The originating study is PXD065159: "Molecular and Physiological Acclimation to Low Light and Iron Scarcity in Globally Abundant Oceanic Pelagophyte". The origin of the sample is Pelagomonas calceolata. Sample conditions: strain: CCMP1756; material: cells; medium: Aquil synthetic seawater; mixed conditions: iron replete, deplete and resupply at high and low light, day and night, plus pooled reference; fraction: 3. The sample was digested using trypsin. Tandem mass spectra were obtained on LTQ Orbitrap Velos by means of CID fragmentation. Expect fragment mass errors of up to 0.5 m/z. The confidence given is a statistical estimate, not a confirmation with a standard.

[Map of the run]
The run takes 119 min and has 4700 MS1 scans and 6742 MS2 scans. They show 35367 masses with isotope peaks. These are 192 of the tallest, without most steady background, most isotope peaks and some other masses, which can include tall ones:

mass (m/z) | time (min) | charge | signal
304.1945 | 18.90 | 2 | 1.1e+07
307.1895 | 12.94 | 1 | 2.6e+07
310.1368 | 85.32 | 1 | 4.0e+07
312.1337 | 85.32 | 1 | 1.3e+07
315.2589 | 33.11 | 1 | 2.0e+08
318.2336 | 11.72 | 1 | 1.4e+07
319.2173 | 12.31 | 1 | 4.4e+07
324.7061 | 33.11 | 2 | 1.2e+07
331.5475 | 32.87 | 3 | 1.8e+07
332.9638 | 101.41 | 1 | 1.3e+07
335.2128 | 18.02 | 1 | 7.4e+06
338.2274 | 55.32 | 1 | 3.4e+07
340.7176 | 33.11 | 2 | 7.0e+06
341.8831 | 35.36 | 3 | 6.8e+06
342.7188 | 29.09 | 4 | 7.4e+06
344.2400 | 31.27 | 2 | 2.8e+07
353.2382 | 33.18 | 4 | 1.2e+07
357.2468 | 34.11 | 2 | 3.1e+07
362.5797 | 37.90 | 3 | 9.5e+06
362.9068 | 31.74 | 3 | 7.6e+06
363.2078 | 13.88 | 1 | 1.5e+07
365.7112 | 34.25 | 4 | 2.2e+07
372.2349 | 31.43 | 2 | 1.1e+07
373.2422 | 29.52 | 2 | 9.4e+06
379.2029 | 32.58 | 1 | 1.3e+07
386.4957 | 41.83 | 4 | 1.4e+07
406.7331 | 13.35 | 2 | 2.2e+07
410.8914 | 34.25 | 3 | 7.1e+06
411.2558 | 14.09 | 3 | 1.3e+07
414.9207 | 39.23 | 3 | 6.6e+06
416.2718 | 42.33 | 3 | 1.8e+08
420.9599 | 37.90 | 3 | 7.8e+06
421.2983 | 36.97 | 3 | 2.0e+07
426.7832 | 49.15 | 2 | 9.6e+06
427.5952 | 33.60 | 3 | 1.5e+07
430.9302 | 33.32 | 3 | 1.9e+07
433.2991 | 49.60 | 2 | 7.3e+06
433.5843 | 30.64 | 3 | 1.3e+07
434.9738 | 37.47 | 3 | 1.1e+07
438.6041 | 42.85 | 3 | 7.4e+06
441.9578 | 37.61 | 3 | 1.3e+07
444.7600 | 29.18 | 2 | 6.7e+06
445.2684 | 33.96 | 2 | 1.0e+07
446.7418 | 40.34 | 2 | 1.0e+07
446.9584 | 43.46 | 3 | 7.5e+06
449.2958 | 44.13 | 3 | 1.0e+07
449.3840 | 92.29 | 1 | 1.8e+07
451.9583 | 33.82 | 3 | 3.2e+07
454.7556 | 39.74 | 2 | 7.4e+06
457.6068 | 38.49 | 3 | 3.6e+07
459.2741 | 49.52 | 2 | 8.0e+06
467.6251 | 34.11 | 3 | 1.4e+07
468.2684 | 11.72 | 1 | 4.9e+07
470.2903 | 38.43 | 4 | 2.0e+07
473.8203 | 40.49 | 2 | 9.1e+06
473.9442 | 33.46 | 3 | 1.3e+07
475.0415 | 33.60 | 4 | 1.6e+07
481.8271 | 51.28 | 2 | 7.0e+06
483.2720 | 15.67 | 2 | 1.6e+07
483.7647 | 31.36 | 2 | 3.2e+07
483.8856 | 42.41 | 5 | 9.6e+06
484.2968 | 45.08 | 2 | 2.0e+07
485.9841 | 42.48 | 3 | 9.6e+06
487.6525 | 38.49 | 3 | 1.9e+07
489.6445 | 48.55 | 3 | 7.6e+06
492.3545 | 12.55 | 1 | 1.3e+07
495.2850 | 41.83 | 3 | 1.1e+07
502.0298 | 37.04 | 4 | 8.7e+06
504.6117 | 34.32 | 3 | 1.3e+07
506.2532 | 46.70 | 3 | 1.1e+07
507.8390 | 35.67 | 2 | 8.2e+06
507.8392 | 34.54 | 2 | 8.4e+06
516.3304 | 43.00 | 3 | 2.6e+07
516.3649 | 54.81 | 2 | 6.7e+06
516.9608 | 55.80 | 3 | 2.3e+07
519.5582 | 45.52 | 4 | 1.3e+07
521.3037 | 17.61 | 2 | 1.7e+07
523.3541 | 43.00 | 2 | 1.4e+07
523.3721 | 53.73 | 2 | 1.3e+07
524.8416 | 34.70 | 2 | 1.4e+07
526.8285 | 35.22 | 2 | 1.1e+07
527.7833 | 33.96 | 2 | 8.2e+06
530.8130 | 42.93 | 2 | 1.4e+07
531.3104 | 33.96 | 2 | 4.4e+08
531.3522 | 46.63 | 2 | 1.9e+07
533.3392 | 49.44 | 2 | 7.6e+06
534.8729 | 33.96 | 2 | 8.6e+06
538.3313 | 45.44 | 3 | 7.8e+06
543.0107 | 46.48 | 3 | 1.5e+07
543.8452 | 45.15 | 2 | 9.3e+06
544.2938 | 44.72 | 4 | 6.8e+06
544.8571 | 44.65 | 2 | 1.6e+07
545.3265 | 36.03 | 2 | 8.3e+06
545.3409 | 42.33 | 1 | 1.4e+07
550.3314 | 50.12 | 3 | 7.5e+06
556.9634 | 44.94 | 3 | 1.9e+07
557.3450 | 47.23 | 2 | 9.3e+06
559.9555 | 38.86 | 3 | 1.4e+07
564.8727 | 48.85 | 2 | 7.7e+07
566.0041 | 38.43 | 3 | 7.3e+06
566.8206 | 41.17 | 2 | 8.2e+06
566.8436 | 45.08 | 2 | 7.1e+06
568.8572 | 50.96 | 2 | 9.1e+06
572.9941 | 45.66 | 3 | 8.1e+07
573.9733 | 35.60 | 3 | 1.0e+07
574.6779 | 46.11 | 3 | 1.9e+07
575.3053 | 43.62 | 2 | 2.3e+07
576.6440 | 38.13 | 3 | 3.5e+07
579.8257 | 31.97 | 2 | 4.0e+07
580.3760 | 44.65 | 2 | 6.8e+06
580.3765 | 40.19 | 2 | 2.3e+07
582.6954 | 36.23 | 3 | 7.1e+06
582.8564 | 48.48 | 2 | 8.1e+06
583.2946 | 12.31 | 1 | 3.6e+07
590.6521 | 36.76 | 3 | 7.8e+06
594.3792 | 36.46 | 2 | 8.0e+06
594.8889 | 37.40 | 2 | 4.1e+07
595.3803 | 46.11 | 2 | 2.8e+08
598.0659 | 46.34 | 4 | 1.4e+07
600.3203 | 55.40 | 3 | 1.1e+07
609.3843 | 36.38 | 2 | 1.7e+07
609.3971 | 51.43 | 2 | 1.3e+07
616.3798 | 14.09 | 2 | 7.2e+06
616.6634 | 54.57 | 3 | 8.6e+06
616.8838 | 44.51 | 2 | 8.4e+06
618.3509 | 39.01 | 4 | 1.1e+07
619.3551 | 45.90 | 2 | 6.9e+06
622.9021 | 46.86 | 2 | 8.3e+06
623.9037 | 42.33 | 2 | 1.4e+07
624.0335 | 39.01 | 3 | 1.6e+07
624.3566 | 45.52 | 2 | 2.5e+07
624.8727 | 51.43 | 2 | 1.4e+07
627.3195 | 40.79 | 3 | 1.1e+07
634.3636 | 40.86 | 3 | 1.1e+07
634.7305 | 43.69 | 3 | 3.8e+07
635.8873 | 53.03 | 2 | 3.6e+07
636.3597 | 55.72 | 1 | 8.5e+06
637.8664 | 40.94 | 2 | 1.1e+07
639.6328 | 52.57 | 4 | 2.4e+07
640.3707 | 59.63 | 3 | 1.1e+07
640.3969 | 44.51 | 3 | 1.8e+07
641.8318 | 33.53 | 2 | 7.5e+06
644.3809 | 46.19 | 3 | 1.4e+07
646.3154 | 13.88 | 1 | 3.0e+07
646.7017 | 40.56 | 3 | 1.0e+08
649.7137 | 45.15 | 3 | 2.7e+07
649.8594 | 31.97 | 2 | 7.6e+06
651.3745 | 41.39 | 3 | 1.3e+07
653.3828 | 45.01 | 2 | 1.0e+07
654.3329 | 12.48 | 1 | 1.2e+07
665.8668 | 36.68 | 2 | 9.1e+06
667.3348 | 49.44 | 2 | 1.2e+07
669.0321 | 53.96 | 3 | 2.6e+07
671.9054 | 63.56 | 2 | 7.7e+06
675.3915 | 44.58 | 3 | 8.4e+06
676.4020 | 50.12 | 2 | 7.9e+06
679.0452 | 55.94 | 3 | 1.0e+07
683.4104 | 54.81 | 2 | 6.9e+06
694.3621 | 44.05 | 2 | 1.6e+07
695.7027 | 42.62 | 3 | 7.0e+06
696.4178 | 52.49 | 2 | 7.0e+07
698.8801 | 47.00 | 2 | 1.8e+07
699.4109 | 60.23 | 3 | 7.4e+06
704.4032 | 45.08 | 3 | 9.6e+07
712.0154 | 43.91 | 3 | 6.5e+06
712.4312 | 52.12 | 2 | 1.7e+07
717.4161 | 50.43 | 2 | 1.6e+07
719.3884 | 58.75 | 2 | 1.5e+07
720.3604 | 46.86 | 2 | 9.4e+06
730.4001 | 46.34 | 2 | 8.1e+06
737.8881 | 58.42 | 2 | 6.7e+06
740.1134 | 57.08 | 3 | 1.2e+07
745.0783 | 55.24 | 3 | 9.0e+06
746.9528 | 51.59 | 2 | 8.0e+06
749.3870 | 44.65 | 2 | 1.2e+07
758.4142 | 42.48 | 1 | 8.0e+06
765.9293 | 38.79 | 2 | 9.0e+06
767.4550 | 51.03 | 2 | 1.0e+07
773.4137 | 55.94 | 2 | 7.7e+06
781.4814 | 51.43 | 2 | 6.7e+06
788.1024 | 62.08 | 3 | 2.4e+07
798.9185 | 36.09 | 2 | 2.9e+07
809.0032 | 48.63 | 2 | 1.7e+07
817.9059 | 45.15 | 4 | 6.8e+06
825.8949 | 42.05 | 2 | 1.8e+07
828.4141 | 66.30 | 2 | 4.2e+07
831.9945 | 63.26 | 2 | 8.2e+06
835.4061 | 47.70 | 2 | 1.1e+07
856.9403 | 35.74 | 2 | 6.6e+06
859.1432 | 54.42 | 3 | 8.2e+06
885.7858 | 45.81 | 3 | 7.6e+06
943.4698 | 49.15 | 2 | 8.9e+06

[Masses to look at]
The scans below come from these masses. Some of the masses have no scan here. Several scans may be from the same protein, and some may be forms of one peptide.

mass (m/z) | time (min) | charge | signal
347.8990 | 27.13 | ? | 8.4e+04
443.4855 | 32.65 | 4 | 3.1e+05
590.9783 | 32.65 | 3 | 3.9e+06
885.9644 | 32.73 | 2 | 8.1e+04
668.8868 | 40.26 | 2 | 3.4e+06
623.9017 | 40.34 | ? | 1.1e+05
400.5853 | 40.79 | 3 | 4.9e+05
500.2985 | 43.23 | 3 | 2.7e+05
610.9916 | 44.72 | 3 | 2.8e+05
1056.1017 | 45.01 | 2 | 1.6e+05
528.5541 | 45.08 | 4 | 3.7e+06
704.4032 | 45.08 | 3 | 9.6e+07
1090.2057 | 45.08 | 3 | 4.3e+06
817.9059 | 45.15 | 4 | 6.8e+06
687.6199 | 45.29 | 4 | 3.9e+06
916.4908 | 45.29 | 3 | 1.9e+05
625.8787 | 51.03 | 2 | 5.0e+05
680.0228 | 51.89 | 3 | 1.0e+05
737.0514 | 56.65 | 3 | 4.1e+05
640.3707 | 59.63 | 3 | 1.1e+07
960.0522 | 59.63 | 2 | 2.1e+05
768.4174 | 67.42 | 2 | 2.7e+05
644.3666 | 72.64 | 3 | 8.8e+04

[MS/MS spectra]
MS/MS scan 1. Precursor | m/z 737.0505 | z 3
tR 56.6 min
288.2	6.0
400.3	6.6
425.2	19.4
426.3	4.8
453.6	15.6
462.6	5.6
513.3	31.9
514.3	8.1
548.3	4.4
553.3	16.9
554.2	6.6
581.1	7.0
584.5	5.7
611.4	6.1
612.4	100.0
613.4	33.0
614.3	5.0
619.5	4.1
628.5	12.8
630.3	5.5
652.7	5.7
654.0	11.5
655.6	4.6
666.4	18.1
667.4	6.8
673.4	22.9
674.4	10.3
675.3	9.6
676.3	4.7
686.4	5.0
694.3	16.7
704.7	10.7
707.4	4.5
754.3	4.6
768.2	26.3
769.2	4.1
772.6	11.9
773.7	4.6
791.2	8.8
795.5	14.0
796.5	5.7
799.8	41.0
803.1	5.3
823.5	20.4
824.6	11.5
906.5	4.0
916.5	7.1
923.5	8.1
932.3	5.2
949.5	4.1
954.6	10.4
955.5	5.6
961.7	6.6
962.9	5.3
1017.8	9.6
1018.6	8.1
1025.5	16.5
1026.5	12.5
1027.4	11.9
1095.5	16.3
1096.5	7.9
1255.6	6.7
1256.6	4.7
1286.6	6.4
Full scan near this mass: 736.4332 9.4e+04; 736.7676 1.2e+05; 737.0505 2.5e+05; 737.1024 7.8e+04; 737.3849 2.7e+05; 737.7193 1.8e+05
Best candidate: (tmt)-GLLVPNMC(cam)GDQELQHLR, 99%
Matched peaks: 288.2 y2 | 400.3 b2 | 425.2 y3 | 426.3 y3 iso1 | 513.3 b3 | 514.3 b3 iso1 | 548.3 y9(2+) | 553.3 y4 | 554.2 y4 iso1 | 612.4 b4 | 613.4 b4 iso1 | 628.5 y10(2+) | 666.4 y5 | 667.4 y5 iso1 | 694.3 y11(2+) | 772.6 b12(2+) | 795.5 y6 | 796.5 y6 iso1 | 799.8 y13(2+) | 823.5 b6 | 824.6 b6 iso1 | 906.5 y7-17 | 923.5 y7 | 954.6 b7 | 955.5 b7 iso1 | 1095.5 y9 | 1255.6 y10 | 1256.6 y10 iso1 | 1286.6 b10

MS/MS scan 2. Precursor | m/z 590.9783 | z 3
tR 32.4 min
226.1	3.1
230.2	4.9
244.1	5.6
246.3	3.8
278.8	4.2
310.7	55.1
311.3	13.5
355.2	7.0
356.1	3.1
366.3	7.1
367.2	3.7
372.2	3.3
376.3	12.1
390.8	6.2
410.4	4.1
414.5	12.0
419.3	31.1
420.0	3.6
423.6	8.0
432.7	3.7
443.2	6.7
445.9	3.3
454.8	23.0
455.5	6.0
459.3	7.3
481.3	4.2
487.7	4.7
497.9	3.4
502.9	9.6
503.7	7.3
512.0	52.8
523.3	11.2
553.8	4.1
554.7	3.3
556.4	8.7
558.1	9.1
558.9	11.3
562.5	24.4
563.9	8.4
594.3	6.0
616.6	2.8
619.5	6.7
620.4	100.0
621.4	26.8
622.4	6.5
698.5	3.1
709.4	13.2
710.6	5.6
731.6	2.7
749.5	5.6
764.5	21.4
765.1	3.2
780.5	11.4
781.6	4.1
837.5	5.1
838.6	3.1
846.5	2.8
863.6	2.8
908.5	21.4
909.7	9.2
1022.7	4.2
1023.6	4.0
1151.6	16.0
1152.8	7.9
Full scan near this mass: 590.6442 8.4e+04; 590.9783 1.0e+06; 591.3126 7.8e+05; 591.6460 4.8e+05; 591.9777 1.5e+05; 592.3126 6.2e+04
Best candidate: (tmt)-HNLDAGANEPM(ox)K(tmt), 99%
Matched peaks: 310.7 y3(2+) | 376.3 y1 | 390.8 b5(2+) | 419.3 b6(2+) | 454.8 b7(2+) | 481.3 b2 | 502.9 b8-18(2+) | 512.0 b8(2+) | 523.3 y2 | 594.3 b3 | 620.4 y3 | 621.4 y3 iso1 | 698.5 b11(2+) | 709.4 b4 | 710.6 b4 iso1 | 749.5 y4 | 780.5 b5 | 781.6 b5 iso1 | 837.5 b6 | 838.6 b6 iso1 | 863.6 y5 | 908.5 b7 | 909.7 b7 iso1 | 1151.6 b9 | 1152.8 b9 iso1

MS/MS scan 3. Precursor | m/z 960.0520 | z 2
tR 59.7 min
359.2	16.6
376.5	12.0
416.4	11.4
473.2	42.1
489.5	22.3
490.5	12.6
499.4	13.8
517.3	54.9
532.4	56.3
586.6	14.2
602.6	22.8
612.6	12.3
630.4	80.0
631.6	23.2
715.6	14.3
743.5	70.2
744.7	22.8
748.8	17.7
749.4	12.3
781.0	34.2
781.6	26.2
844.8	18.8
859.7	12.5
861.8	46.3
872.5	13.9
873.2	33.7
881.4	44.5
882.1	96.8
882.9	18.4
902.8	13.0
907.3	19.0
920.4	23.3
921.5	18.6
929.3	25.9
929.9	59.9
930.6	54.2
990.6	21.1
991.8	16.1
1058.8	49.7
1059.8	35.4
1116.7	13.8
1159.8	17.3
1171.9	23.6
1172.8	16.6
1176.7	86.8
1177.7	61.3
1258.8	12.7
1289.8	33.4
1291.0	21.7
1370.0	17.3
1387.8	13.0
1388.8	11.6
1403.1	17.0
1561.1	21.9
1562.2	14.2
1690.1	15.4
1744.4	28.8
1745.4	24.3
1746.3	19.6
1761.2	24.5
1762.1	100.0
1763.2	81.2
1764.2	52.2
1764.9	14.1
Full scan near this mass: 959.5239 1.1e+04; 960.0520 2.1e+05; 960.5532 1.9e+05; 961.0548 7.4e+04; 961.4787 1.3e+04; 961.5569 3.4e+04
Best candidate: (tmt)-EGTLIWELSEK(tmt)R, 99%
Matched peaks: 359.2 b1 | 416.4 b2 | 489.5 a3 | 499.4 b3-18 | 517.3 b3 | 532.4 y2 | 630.4 b4 | 631.6 b4 iso1 | 715.6 a5 | 743.5 b5 | 744.7 b5 iso1 | 781.0 y11(2+) | 861.8 y5 | 873.2 b11(2+) | 990.6 y6 | 991.8 y6 iso1 | 1176.7 y7 | 1177.7 y7 iso1 | 1258.8 b9 | 1289.8 y8 | 1387.8 b10 | 1388.8 b10 iso1

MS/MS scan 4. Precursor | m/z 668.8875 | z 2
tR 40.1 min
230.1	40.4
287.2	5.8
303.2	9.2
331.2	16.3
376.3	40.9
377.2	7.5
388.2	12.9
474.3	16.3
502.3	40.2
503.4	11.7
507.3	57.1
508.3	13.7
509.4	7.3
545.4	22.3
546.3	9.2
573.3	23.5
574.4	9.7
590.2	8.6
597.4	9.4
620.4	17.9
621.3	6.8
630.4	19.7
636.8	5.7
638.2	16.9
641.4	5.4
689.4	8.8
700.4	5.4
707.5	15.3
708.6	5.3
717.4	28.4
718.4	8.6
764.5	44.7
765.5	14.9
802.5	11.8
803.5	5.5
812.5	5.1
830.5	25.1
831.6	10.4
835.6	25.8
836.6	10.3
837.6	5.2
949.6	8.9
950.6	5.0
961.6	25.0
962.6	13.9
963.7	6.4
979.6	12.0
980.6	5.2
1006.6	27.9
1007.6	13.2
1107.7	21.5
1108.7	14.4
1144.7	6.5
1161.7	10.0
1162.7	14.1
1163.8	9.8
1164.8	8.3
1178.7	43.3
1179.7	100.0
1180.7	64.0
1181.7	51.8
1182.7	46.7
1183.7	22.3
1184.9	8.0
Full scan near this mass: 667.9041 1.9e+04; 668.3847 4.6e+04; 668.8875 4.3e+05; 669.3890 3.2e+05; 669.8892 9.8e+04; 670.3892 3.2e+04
Best candidate: (tmt)-TGNAGSIMK(tmt), 99%
Matched peaks: 303.2 a1 | 331.2 b1 | 376.3 y1 | 377.2 y1 iso1 | 388.2 b2 | 474.3 a3 | 502.3 b3 | 503.4 b3 iso1 | 507.3 y2 | 508.3 y2 iso1 | 545.4 a4 | 573.3 b4 | 574.4 b4 iso1 | 620.4 y3 | 621.3 y3 iso1 | 630.4 b5 | 689.4 y4-18 or a6 | 700.4 b6-17 | 707.5 y4 | 708.6 y4 iso1 | 717.4 b6 | 718.4 b6 iso1 | 764.5 y5 | 765.5 y5 iso1 | 802.5 a7 | 812.5 b7-18 | 830.5 b7 | 831.6 b7 iso1 | 835.6 y6 | 836.6 y6 iso1 | 949.6 y7 | 950.6 y7 iso1 | 961.6 b8 | 962.6 b8 iso1 | 1006.6 y8 | 1007.6 y8 iso1

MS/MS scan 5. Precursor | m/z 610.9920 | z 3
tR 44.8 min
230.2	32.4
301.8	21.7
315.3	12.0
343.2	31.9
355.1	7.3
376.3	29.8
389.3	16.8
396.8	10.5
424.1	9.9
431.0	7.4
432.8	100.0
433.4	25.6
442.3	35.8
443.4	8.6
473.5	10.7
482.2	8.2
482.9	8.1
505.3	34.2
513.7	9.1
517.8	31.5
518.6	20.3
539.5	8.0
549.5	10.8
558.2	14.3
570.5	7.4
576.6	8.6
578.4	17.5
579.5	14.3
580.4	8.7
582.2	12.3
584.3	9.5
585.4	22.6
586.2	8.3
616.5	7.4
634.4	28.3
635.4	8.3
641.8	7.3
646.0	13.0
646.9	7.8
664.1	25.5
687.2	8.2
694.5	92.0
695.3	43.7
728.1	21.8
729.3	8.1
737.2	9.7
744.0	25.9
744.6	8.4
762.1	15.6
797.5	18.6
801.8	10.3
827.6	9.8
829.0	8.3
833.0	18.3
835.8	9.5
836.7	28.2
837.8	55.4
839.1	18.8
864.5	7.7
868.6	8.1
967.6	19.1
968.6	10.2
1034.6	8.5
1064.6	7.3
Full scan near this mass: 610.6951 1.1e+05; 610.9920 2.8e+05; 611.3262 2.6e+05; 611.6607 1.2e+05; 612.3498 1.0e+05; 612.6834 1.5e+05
Best candidate: (tmt)-TRDFDVAYEEK(tmt), 99%
Matched peaks: 301.8 b3(2+) | 376.3 y1 | 432.8 b5(2+) | 482.2 b6(2+) | 505.3 y2 | 517.8 b7(2+) | 616.5 y3-18 | 634.4 y3 | 635.4 y3 iso1 | 664.1 b9(2+) or y9-18(2+) | 797.5 y4 | 864.5 b5 | 868.6 y5 | 967.6 y6 | 968.6 y6 iso1 | 1034.6 b7 | 1064.6 y7-18

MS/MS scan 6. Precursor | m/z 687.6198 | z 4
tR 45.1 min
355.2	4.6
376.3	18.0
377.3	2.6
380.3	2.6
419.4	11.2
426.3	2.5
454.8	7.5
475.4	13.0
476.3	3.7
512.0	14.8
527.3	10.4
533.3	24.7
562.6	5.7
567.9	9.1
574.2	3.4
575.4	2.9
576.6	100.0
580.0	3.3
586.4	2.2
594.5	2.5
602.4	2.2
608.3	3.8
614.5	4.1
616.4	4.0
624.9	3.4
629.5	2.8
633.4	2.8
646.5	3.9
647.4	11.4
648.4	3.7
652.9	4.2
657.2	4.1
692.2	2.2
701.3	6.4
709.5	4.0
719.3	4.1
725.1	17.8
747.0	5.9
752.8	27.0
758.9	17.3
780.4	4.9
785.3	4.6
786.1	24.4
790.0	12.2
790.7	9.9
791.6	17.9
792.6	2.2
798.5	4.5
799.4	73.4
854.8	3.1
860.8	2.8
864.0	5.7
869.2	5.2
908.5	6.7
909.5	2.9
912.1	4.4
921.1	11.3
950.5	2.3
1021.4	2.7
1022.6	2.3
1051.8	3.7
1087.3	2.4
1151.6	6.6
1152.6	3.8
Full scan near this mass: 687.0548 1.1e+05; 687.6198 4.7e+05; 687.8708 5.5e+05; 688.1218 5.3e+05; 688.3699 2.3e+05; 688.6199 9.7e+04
Against scan 2, this peptide measures about 976.54 Da heavier. Shared peaks include scan 2's b4, b5, b6(2+), b7, b8(2+), b9 and y1. Shifted by that mass, divided by the ion's charge: that scan's y3(2+) to 799.4 (y10(2+) here).
Best candidate: (tmt)-HNLDAGANEPMK(tmt)C(cam)GFATVK(tmt), 99%
Matched peaks: 376.3 y1 | 377.3 y1 iso1 | 419.4 b6(2+) | 475.4 y2 | 476.3 y2 iso1 | 512.0 b8(2+) | 527.3 y10-18(3+) or y10-17(3+) | 533.3 y10(3+) | 576.6 b9(2+) or y3 | 624.9 b10(2+) | 629.5 y4-18 | 647.4 y4 | 648.4 y4 iso1 | 709.5 b4 | 780.4 b5 | 790.0 y10-18(2+) | 791.6 b18(3+) | 799.4 y10(2+) | 908.5 b7 | 909.5 b7 iso1 | 1151.6 b9 | 1152.6 b9 iso1

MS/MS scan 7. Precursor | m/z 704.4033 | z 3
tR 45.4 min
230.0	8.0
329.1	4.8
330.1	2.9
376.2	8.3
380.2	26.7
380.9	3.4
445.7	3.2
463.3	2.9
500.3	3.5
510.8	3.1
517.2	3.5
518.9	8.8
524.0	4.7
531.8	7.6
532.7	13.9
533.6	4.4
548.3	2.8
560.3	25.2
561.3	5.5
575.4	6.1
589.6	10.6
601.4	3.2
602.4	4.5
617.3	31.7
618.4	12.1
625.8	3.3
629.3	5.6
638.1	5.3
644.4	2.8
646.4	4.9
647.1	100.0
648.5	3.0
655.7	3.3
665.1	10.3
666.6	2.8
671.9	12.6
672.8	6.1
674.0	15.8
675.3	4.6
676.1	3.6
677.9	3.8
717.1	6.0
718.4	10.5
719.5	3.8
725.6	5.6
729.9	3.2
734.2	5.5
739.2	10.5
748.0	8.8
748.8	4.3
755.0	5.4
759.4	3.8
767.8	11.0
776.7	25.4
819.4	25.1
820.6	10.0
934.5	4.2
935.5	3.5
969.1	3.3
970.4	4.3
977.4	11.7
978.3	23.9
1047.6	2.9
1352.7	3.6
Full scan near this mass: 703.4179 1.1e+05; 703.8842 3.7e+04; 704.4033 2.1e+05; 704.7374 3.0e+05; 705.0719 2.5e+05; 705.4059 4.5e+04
Best candidate: (tmt)-GK(tmt)DFGTLDTTGPSK(tmt), 99%
Matched peaks: 376.2 y1 | 380.2 b3(2+) | 463.3 y2 | 532.7 b6(2+) | 560.3 y3 | 561.3 y3 iso1 | 589.6 b7(2+) | 617.3 y4 | 618.4 y4 iso1 | 644.4 b2 | 647.1 b8(2+) | 718.4 y5 | 719.5 y5 iso1 | 739.2 b10-18(2+) | 748.0 b10(2+) | 759.4 b3 | 767.8 b11-17(2+) or b11-18(2+) | 776.7 b11(2+) | 819.4 y6 | 820.6 y6 iso1 | 934.5 y7 | 1352.7 y11

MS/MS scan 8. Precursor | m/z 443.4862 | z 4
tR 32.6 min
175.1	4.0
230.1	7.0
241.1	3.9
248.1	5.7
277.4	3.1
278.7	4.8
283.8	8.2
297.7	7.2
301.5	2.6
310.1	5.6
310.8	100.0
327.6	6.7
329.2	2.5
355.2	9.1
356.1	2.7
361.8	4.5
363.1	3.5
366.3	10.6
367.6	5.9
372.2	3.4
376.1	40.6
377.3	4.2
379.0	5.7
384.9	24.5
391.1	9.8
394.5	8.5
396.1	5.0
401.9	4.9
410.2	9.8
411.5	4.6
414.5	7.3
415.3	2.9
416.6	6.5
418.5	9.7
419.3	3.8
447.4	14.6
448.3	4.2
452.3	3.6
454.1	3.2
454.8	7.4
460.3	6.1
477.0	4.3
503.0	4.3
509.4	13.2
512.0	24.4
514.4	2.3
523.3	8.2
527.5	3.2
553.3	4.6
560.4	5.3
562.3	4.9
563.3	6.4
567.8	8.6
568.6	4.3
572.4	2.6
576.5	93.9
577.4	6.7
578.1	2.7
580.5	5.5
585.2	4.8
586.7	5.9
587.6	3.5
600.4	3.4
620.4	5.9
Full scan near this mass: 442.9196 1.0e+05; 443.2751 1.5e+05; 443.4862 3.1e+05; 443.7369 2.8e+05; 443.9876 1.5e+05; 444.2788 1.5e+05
Same neutral mass as scan 2, in a different charge state and at about the same time. Shared peaks include scan 2's b5(2+), b8(2+), y1, y2, y3 and y3(2+).
Best candidate: (tmt)-HNLDAGANEPM(ox)K(tmt), 99%
Matched peaks: 310.8 y3(2+) | 355.2 b4(2+) | 376.1 y1 | 377.3 y1 iso1 | 391.1 b5(2+) | 410.2 b6-18(2+) | 512.0 b8(2+) | 523.3 y2 | 576.5 b9(2+) | 620.4 y3

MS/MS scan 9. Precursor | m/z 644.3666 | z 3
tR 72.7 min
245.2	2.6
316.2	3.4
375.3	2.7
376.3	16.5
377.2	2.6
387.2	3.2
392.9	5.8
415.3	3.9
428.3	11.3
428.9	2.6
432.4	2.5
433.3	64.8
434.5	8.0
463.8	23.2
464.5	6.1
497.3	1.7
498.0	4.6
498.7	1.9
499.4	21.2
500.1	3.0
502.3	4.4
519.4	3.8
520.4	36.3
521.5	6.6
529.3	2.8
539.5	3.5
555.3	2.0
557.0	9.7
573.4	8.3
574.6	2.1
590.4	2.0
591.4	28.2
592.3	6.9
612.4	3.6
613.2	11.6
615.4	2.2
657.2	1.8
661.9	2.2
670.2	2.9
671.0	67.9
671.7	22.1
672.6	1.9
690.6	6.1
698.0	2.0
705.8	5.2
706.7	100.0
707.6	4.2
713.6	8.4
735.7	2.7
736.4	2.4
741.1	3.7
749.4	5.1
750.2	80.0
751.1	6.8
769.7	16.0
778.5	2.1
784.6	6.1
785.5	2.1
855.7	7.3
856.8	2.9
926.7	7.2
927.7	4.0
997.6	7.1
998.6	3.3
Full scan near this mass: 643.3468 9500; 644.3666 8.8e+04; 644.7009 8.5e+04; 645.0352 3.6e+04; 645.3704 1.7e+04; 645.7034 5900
Best candidate: (tmt)-IADAIAAAADEVASGK(tmt), 99%
Matched peaks: 376.3 y1 | 377.2 y1 iso1 | 428.3 b7(2+) | 433.3 y2 | 434.5 y2 iso1 | 463.8 b8(2+) | 499.4 b9(2+) | 520.4 y3 | 521.5 y3 iso1 | 529.3 b3 | 557.0 b10(2+) | 573.4 y4-18 | 591.4 y4 | 592.3 y4 iso1 | 671.0 b12(2+) | 690.6 y5 | 706.7 b13(2+) | 713.6 b5 | 750.2 b14(2+) | 769.7 b15-18(2+) | 778.5 b15(2+) | 784.6 b6 | 785.5 b6 iso1 | 855.7 b7 | 856.8 b7 iso1 | 926.7 b8 | 927.7 b8 iso1 | 997.6 b9 | 998.6 b9 iso1

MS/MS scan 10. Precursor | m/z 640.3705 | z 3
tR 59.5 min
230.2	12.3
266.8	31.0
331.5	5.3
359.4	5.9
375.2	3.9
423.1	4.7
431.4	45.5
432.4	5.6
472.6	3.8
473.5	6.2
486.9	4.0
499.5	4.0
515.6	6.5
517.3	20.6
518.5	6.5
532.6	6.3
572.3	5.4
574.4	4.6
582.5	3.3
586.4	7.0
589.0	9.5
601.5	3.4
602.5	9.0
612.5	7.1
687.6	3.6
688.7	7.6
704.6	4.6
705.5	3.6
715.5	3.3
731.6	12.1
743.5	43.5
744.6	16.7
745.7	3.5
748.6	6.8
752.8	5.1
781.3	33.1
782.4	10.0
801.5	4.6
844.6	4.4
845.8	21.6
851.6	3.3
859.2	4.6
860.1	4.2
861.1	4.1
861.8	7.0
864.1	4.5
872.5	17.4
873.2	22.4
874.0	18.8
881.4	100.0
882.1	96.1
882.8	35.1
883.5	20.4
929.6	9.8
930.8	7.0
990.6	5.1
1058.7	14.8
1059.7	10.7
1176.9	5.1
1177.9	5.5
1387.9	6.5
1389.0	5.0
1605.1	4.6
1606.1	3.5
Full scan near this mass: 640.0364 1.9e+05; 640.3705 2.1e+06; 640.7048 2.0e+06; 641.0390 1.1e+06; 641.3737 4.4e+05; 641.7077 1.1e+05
The same neutral mass as scan 3, in a different charge state and at about the same time. Shared peaks include that scan's b3, b5, b10, b11(2+), y2, y6, y7 and y11(2+).
Best candidate: (tmt)-EGTLIWELSEK(tmt)R, 99%
Matched peaks: 266.8 y2(2+) | 359.4 b1 | 431.4 y5(2+) | 486.9 y6-18(2+) | 517.3 b3 | 518.5 b3 iso1 | 532.6 y2 | 586.4 b8(2+) | 589.0 y7(2+) | 602.5 a4 | 612.5 b4-18 | 715.5 a5 | 731.6 y4-17 | 743.5 b5 | 744.6 b5 iso1 | 748.6 y4 | 752.8 y10(2+) | 781.3 y11(2+) | 844.6 y5-17 | 864.1 b11-18(2+) | 873.2 b11(2+) | 929.6 b6 | 930.8 b6 iso1 | 990.6 y6 | 1058.7 b7 | 1059.7 b7 iso1 | 1176.9 y7 | 1387.9 b10 | 1389.0 b10 iso1

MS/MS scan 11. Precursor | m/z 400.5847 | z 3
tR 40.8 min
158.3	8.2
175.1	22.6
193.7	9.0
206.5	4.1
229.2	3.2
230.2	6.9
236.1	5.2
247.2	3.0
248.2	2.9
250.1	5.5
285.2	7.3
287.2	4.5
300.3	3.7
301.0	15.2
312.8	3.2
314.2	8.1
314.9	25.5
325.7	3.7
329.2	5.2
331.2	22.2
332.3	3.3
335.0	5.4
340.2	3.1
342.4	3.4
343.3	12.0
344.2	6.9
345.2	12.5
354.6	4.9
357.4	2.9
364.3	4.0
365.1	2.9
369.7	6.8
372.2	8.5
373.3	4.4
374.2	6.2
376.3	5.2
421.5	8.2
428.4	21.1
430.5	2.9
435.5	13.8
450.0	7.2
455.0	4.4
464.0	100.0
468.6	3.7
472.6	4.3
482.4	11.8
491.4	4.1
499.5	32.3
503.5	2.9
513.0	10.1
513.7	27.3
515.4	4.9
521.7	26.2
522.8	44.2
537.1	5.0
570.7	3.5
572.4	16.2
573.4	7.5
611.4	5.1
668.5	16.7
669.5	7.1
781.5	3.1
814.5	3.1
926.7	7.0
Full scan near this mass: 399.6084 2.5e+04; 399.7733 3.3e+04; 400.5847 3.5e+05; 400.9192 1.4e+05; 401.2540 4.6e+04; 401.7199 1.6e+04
Best candidate: (tmt)-RLEGLAGVR, 99%
Matched peaks: 175.1 y1 | 193.7 b1(2+) | 314.2 y3-17 | 314.9 b3(2+) | 331.2 y3 | 343.3 b4(2+) | 435.5 b6(2+) | 464.0 b7(2+) | 482.4 b2-17 | 499.5 b2 | 513.7 b8(2+) | 515.4 y5 | 572.4 y6 | 573.4 y6 iso1 | 611.4 b3-17 | 814.5 y8 | 926.7 b7

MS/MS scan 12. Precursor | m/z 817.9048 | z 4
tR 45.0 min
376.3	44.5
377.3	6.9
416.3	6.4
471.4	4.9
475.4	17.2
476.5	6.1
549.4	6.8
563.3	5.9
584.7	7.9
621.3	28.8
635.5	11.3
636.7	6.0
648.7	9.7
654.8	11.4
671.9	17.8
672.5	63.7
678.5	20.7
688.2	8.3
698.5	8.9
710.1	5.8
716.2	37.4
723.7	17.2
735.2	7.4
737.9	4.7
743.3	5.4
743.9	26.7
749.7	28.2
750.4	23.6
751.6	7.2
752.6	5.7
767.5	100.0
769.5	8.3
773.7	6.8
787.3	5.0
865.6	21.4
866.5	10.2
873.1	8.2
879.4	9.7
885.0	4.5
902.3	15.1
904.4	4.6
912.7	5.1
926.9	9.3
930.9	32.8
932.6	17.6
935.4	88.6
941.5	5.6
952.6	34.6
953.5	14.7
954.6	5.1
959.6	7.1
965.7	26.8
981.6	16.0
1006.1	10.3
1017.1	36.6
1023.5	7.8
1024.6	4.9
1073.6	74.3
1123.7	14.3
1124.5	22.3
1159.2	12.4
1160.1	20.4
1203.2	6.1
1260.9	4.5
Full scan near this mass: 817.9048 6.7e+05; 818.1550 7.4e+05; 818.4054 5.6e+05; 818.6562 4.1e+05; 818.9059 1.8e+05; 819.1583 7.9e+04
Best candidate: (tmt)-ADPANAGDC(cam)SADAGK(tmt)TALTASDDC(cam)VK(tmt), 99%
Matched peaks: 376.3 y1 | 377.3 y1 iso1 | 416.3 b2 | 475.4 y2 | 476.5 y2 iso1 | 635.5 y3 | 636.7 y3 iso1 | 698.5 b5 | 723.7 b13(2+) or y17(3+) | 750.4 y4 | 751.6 y4 iso1 | 769.5 b6 | 865.6 y5 | 866.5 y5 iso1 | 912.7 y13(2+) | 930.9 b15(2+) | 941.5 b8 | 952.6 y6 | 953.5 y6 iso1 | 1023.5 y7 | 1024.6 y7 iso1 | 1123.7 b19(2+) | 1124.5 y8 | 1159.2 b20(2+)

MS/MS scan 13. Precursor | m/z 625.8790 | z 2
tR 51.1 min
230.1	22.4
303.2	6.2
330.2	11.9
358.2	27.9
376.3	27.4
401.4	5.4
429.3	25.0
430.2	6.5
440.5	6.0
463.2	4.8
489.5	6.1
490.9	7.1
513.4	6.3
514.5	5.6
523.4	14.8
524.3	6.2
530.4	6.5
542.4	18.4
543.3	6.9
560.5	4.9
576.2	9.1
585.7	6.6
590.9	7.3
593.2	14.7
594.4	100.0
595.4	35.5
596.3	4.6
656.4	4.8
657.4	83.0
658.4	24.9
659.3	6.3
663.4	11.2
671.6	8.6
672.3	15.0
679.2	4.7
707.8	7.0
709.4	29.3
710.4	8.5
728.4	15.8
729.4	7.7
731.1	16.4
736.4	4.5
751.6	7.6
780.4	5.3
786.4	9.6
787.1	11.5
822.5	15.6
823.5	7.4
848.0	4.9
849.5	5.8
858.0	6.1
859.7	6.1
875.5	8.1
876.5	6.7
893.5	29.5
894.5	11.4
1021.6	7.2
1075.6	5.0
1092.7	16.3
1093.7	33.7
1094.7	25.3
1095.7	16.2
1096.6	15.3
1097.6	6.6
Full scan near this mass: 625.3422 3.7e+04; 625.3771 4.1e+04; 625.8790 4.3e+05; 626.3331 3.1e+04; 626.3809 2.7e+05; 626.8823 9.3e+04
Best candidate: (tmt)-QALDAFK(tmt), 99%
Matched peaks: 330.2 a1 | 358.2 b1 | 376.3 y1 | 401.4 a2 | 429.3 b2 | 430.2 b2 iso1 | 523.4 y2 | 542.4 b3 | 543.3 b3 iso1 | 594.4 y3 | 595.4 y3 iso1 | 657.4 b4 | 658.4 b4 iso1 | 709.4 y4 | 728.4 b5 | 729.4 b5 iso1 | 822.5 y5 | 823.5 y5 iso1 | 875.5 b6 | 893.5 y6 | 894.5 y6 iso1

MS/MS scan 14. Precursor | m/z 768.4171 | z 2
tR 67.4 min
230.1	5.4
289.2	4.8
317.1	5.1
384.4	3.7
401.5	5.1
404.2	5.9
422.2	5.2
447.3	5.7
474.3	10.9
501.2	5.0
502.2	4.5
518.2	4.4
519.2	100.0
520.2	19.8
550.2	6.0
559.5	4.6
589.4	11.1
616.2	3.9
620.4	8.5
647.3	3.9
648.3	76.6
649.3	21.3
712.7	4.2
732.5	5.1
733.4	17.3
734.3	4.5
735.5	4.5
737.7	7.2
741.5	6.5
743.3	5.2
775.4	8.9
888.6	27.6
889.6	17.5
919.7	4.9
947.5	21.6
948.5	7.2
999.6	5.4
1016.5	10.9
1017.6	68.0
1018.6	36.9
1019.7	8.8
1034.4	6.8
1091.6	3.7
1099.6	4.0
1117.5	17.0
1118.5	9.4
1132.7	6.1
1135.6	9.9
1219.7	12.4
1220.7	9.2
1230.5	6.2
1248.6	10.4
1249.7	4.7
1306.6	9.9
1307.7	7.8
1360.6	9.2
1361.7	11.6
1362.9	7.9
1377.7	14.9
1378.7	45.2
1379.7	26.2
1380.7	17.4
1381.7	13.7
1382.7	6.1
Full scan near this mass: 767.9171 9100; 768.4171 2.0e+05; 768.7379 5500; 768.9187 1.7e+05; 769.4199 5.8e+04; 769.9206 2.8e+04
Best candidate: (tmt)-SSDELWSTLLR, 99%
Matched peaks: 289.2 a1 | 317.1 b1 | 384.4 y3-17 | 401.5 y3 | 404.2 b2 | 501.2 b3-18 | 519.2 b3 | 520.2 b3 iso1 | 589.4 y5 | 620.4 a4 | 648.3 b4 | 649.3 b4 iso1 | 733.4 a5 | 775.4 y6 | 888.6 y7 | 889.6 y7 iso1 | 947.5 b6 | 948.5 b6 iso1 | 999.6 y8-18 | 1016.5 b7-18 | 1017.6 y8 | 1018.6 y8 iso1 | 1034.4 b7 | 1117.5 b8-18 | 1118.5 b8-18 iso1 | 1132.7 y9 | 1135.6 b8 | 1219.7 y10 | 1220.7 y10 iso1 | 1248.6 b9 | 1249.7 b9 iso1 | 1361.7 b10 | 1362.9 b10 iso1

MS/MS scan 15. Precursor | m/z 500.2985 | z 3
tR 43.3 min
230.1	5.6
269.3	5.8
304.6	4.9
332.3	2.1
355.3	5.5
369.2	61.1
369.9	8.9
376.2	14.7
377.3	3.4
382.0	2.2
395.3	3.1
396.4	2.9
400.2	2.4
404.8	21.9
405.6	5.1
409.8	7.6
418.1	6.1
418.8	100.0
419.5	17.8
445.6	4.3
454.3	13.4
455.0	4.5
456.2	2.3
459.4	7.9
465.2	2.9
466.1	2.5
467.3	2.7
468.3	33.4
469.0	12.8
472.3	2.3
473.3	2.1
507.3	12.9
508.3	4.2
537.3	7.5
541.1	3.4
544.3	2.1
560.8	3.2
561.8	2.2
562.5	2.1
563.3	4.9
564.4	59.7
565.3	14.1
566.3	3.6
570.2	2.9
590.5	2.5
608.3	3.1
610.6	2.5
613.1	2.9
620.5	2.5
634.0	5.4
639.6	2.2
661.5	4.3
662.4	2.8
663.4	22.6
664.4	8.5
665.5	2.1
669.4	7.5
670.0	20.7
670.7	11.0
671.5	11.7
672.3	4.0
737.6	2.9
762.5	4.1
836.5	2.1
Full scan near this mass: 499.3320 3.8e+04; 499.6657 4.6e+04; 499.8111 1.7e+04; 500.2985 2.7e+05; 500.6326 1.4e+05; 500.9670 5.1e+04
Best candidate: (tmt)-LGHAEVVGMK(tmt), 99%
Matched peaks: 369.2 b5(2+) | 376.2 y1 | 377.3 y1 iso1 | 400.2 b2 | 418.8 b6(2+) | 468.3 b7(2+) | 507.3 y2 | 508.3 y2 iso1 | 537.3 b3 | 564.4 y3 | 565.3 y3 iso1 | 608.3 b4 | 663.4 y4 | 664.4 y4 iso1 | 762.5 y5 | 836.5 b6

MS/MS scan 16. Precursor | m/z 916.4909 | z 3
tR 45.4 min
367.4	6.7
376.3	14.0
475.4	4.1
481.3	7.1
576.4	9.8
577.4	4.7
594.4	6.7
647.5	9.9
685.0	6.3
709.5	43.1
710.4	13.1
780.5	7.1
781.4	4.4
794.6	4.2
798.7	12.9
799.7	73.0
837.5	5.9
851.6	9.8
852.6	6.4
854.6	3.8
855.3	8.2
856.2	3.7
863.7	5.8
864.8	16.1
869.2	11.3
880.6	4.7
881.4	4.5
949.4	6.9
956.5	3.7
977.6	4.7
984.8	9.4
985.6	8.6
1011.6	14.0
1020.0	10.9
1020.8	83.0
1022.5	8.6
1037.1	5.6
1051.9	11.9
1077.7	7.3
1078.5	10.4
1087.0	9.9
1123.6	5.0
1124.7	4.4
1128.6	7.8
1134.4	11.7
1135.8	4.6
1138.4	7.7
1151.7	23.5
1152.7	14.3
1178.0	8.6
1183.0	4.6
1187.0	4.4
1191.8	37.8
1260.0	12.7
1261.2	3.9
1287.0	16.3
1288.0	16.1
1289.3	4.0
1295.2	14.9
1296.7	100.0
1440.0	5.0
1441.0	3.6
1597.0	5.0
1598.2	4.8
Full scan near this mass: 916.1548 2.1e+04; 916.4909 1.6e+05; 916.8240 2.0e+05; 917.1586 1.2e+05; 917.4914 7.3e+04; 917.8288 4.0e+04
Same neutral mass as scan 6, at another charge and at about the same time. Shared peaks include scan 6's b4, b5, b9, y1, y2 and y4.
Best candidate: (tmt)-HNLDAGANEPMK(tmt)C(cam)GFATVK(tmt), 99%
Matched peaks: 367.4 b1 | 376.3 y1 | 475.4 y2 | 481.3 b2 | 594.4 b3 | 647.5 y4 | 685.0 y8(2+) | 709.5 b4 | 710.4 b4 iso1 | 780.5 b5 | 781.4 b5 iso1 | 794.6 y5 | 837.5 b6 | 851.6 y6 | 852.6 y6 iso1 | 854.6 y11-18(2+) | 863.7 y11(2+) | 869.2 b12(2+) | 880.6 a7 | 977.6 b14(2+) | 984.8 y14(2+) | 1011.6 y7 | 1020.0 y15(2+) | 1022.5 b8 | 1087.0 b16(2+) | 1134.4 y17(2+) | 1151.7 b9 | 1152.7 b9 iso1 | 1597.0 y10

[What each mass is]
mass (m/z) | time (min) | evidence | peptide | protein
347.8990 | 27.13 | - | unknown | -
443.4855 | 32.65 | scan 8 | (tmt)-HNLDAGANEPM(ox)K(tmt) | Mannan endo-1,6-alpha-mannosidase (A0A8J2SAQ3)
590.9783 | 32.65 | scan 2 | (tmt)-HNLDAGANEPM(ox)K(tmt) | Mannan endo-1,6-alpha-mannosidase (A0A8J2SAQ3)
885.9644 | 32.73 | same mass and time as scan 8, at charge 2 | (tmt)-HNLDAGANEPM(ox)K(tmt) | Mannan endo-1,6-alpha-mannosidase (A0A8J2SAQ3)
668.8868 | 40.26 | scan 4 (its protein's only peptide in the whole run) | (tmt)-TGNAGSIMK(tmt) | Uncharacterized protein (A0A8J2SWG5) (rests on one peptide)
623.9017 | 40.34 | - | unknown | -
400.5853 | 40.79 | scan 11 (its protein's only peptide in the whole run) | (tmt)-RLEGLAGVR | Uncharacterized protein (A0A8J2X0R8) (rests on one peptide)
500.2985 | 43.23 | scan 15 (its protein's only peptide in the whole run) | (tmt)-LGHAEVVGMK(tmt) | peptide-methionine (S)-S-oxide reductase (A0A8J2SUR7) (rests on one peptide)
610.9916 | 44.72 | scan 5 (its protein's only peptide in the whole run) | (tmt)-TRDFDVAYEEK(tmt) | dAMP1 SANT/Myb-like domain-containing protein (A0A8J2WZ64) (rests on one peptide)
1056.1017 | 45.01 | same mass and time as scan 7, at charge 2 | (tmt)-GK(tmt)DFGTLDTTGPSK(tmt) | Mannan endo-1,6-alpha-mannosidase (A0A8J2SAQ3)
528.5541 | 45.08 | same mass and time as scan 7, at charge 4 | (tmt)-GK(tmt)DFGTLDTTGPSK(tmt) | Mannan endo-1,6-alpha-mannosidase (A0A8J2SAQ3)
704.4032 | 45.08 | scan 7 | (tmt)-GK(tmt)DFGTLDTTGPSK(tmt) | Mannan endo-1,6-alpha-mannosidase (A0A8J2SAQ3)
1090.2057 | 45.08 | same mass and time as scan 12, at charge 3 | (tmt)-ADPANAGDC(cam)SADAGK(tmt)TALTASDDC(cam)VK(tmt) | Mannan endo-1,6-alpha-mannosidase (A0A8J2SAQ3)
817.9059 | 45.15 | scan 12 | (tmt)-ADPANAGDC(cam)SADAGK(tmt)TALTASDDC(cam)VK(tmt) | Mannan endo-1,6-alpha-mannosidase (A0A8J2SAQ3)
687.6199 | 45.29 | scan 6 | (tmt)-HNLDAGANEPMK(tmt)C(cam)GFATVK(tmt) | Mannan endo-1,6-alpha-mannosidase (A0A8J2SAQ3)
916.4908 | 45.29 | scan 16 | (tmt)-HNLDAGANEPMK(tmt)C(cam)GFATVK(tmt) | Mannan endo-1,6-alpha-mannosidase (A0A8J2SAQ3)
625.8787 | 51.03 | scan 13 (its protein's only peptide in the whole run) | (tmt)-QALDAFK(tmt) | EF-hand domain-containing protein (A0A8J2X090) (rests on one peptide)
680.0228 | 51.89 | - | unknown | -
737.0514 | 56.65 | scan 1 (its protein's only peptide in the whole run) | (tmt)-GLLVPNMC(cam)GDQELQHLR | EIF6 (rests on one peptide)
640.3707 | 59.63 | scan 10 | (tmt)-EGTLIWELSEK(tmt)R | Mannan endo-1,6-alpha-mannosidase (A0A8J2SAQ3)
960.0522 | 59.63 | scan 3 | (tmt)-EGTLIWELSEK(tmt)R | Mannan endo-1,6-alpha-mannosidase (A0A8J2SAQ3)
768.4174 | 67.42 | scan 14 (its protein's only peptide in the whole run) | (tmt)-SSDELWSTLLR | Thioredoxin domain-containing protein (A0A8J2SP06) (rests on one peptide)
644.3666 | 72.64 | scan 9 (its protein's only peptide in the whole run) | (tmt)-IADAIAAAADEVASGK(tmt) | fumarate hydratase (A0A8J2SCA1) (rests on one peptide)

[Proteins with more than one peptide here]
- Scans 2, 3, 6, 7, 8, 10, 12 and 16: 5 peptides of Mannan endo-1,6-alpha-mannosidase (PECAL_2P09050, A0A8J2SAQ3). These scans cover residues 233-258, 308-333 and 362-380 of its 469 residues.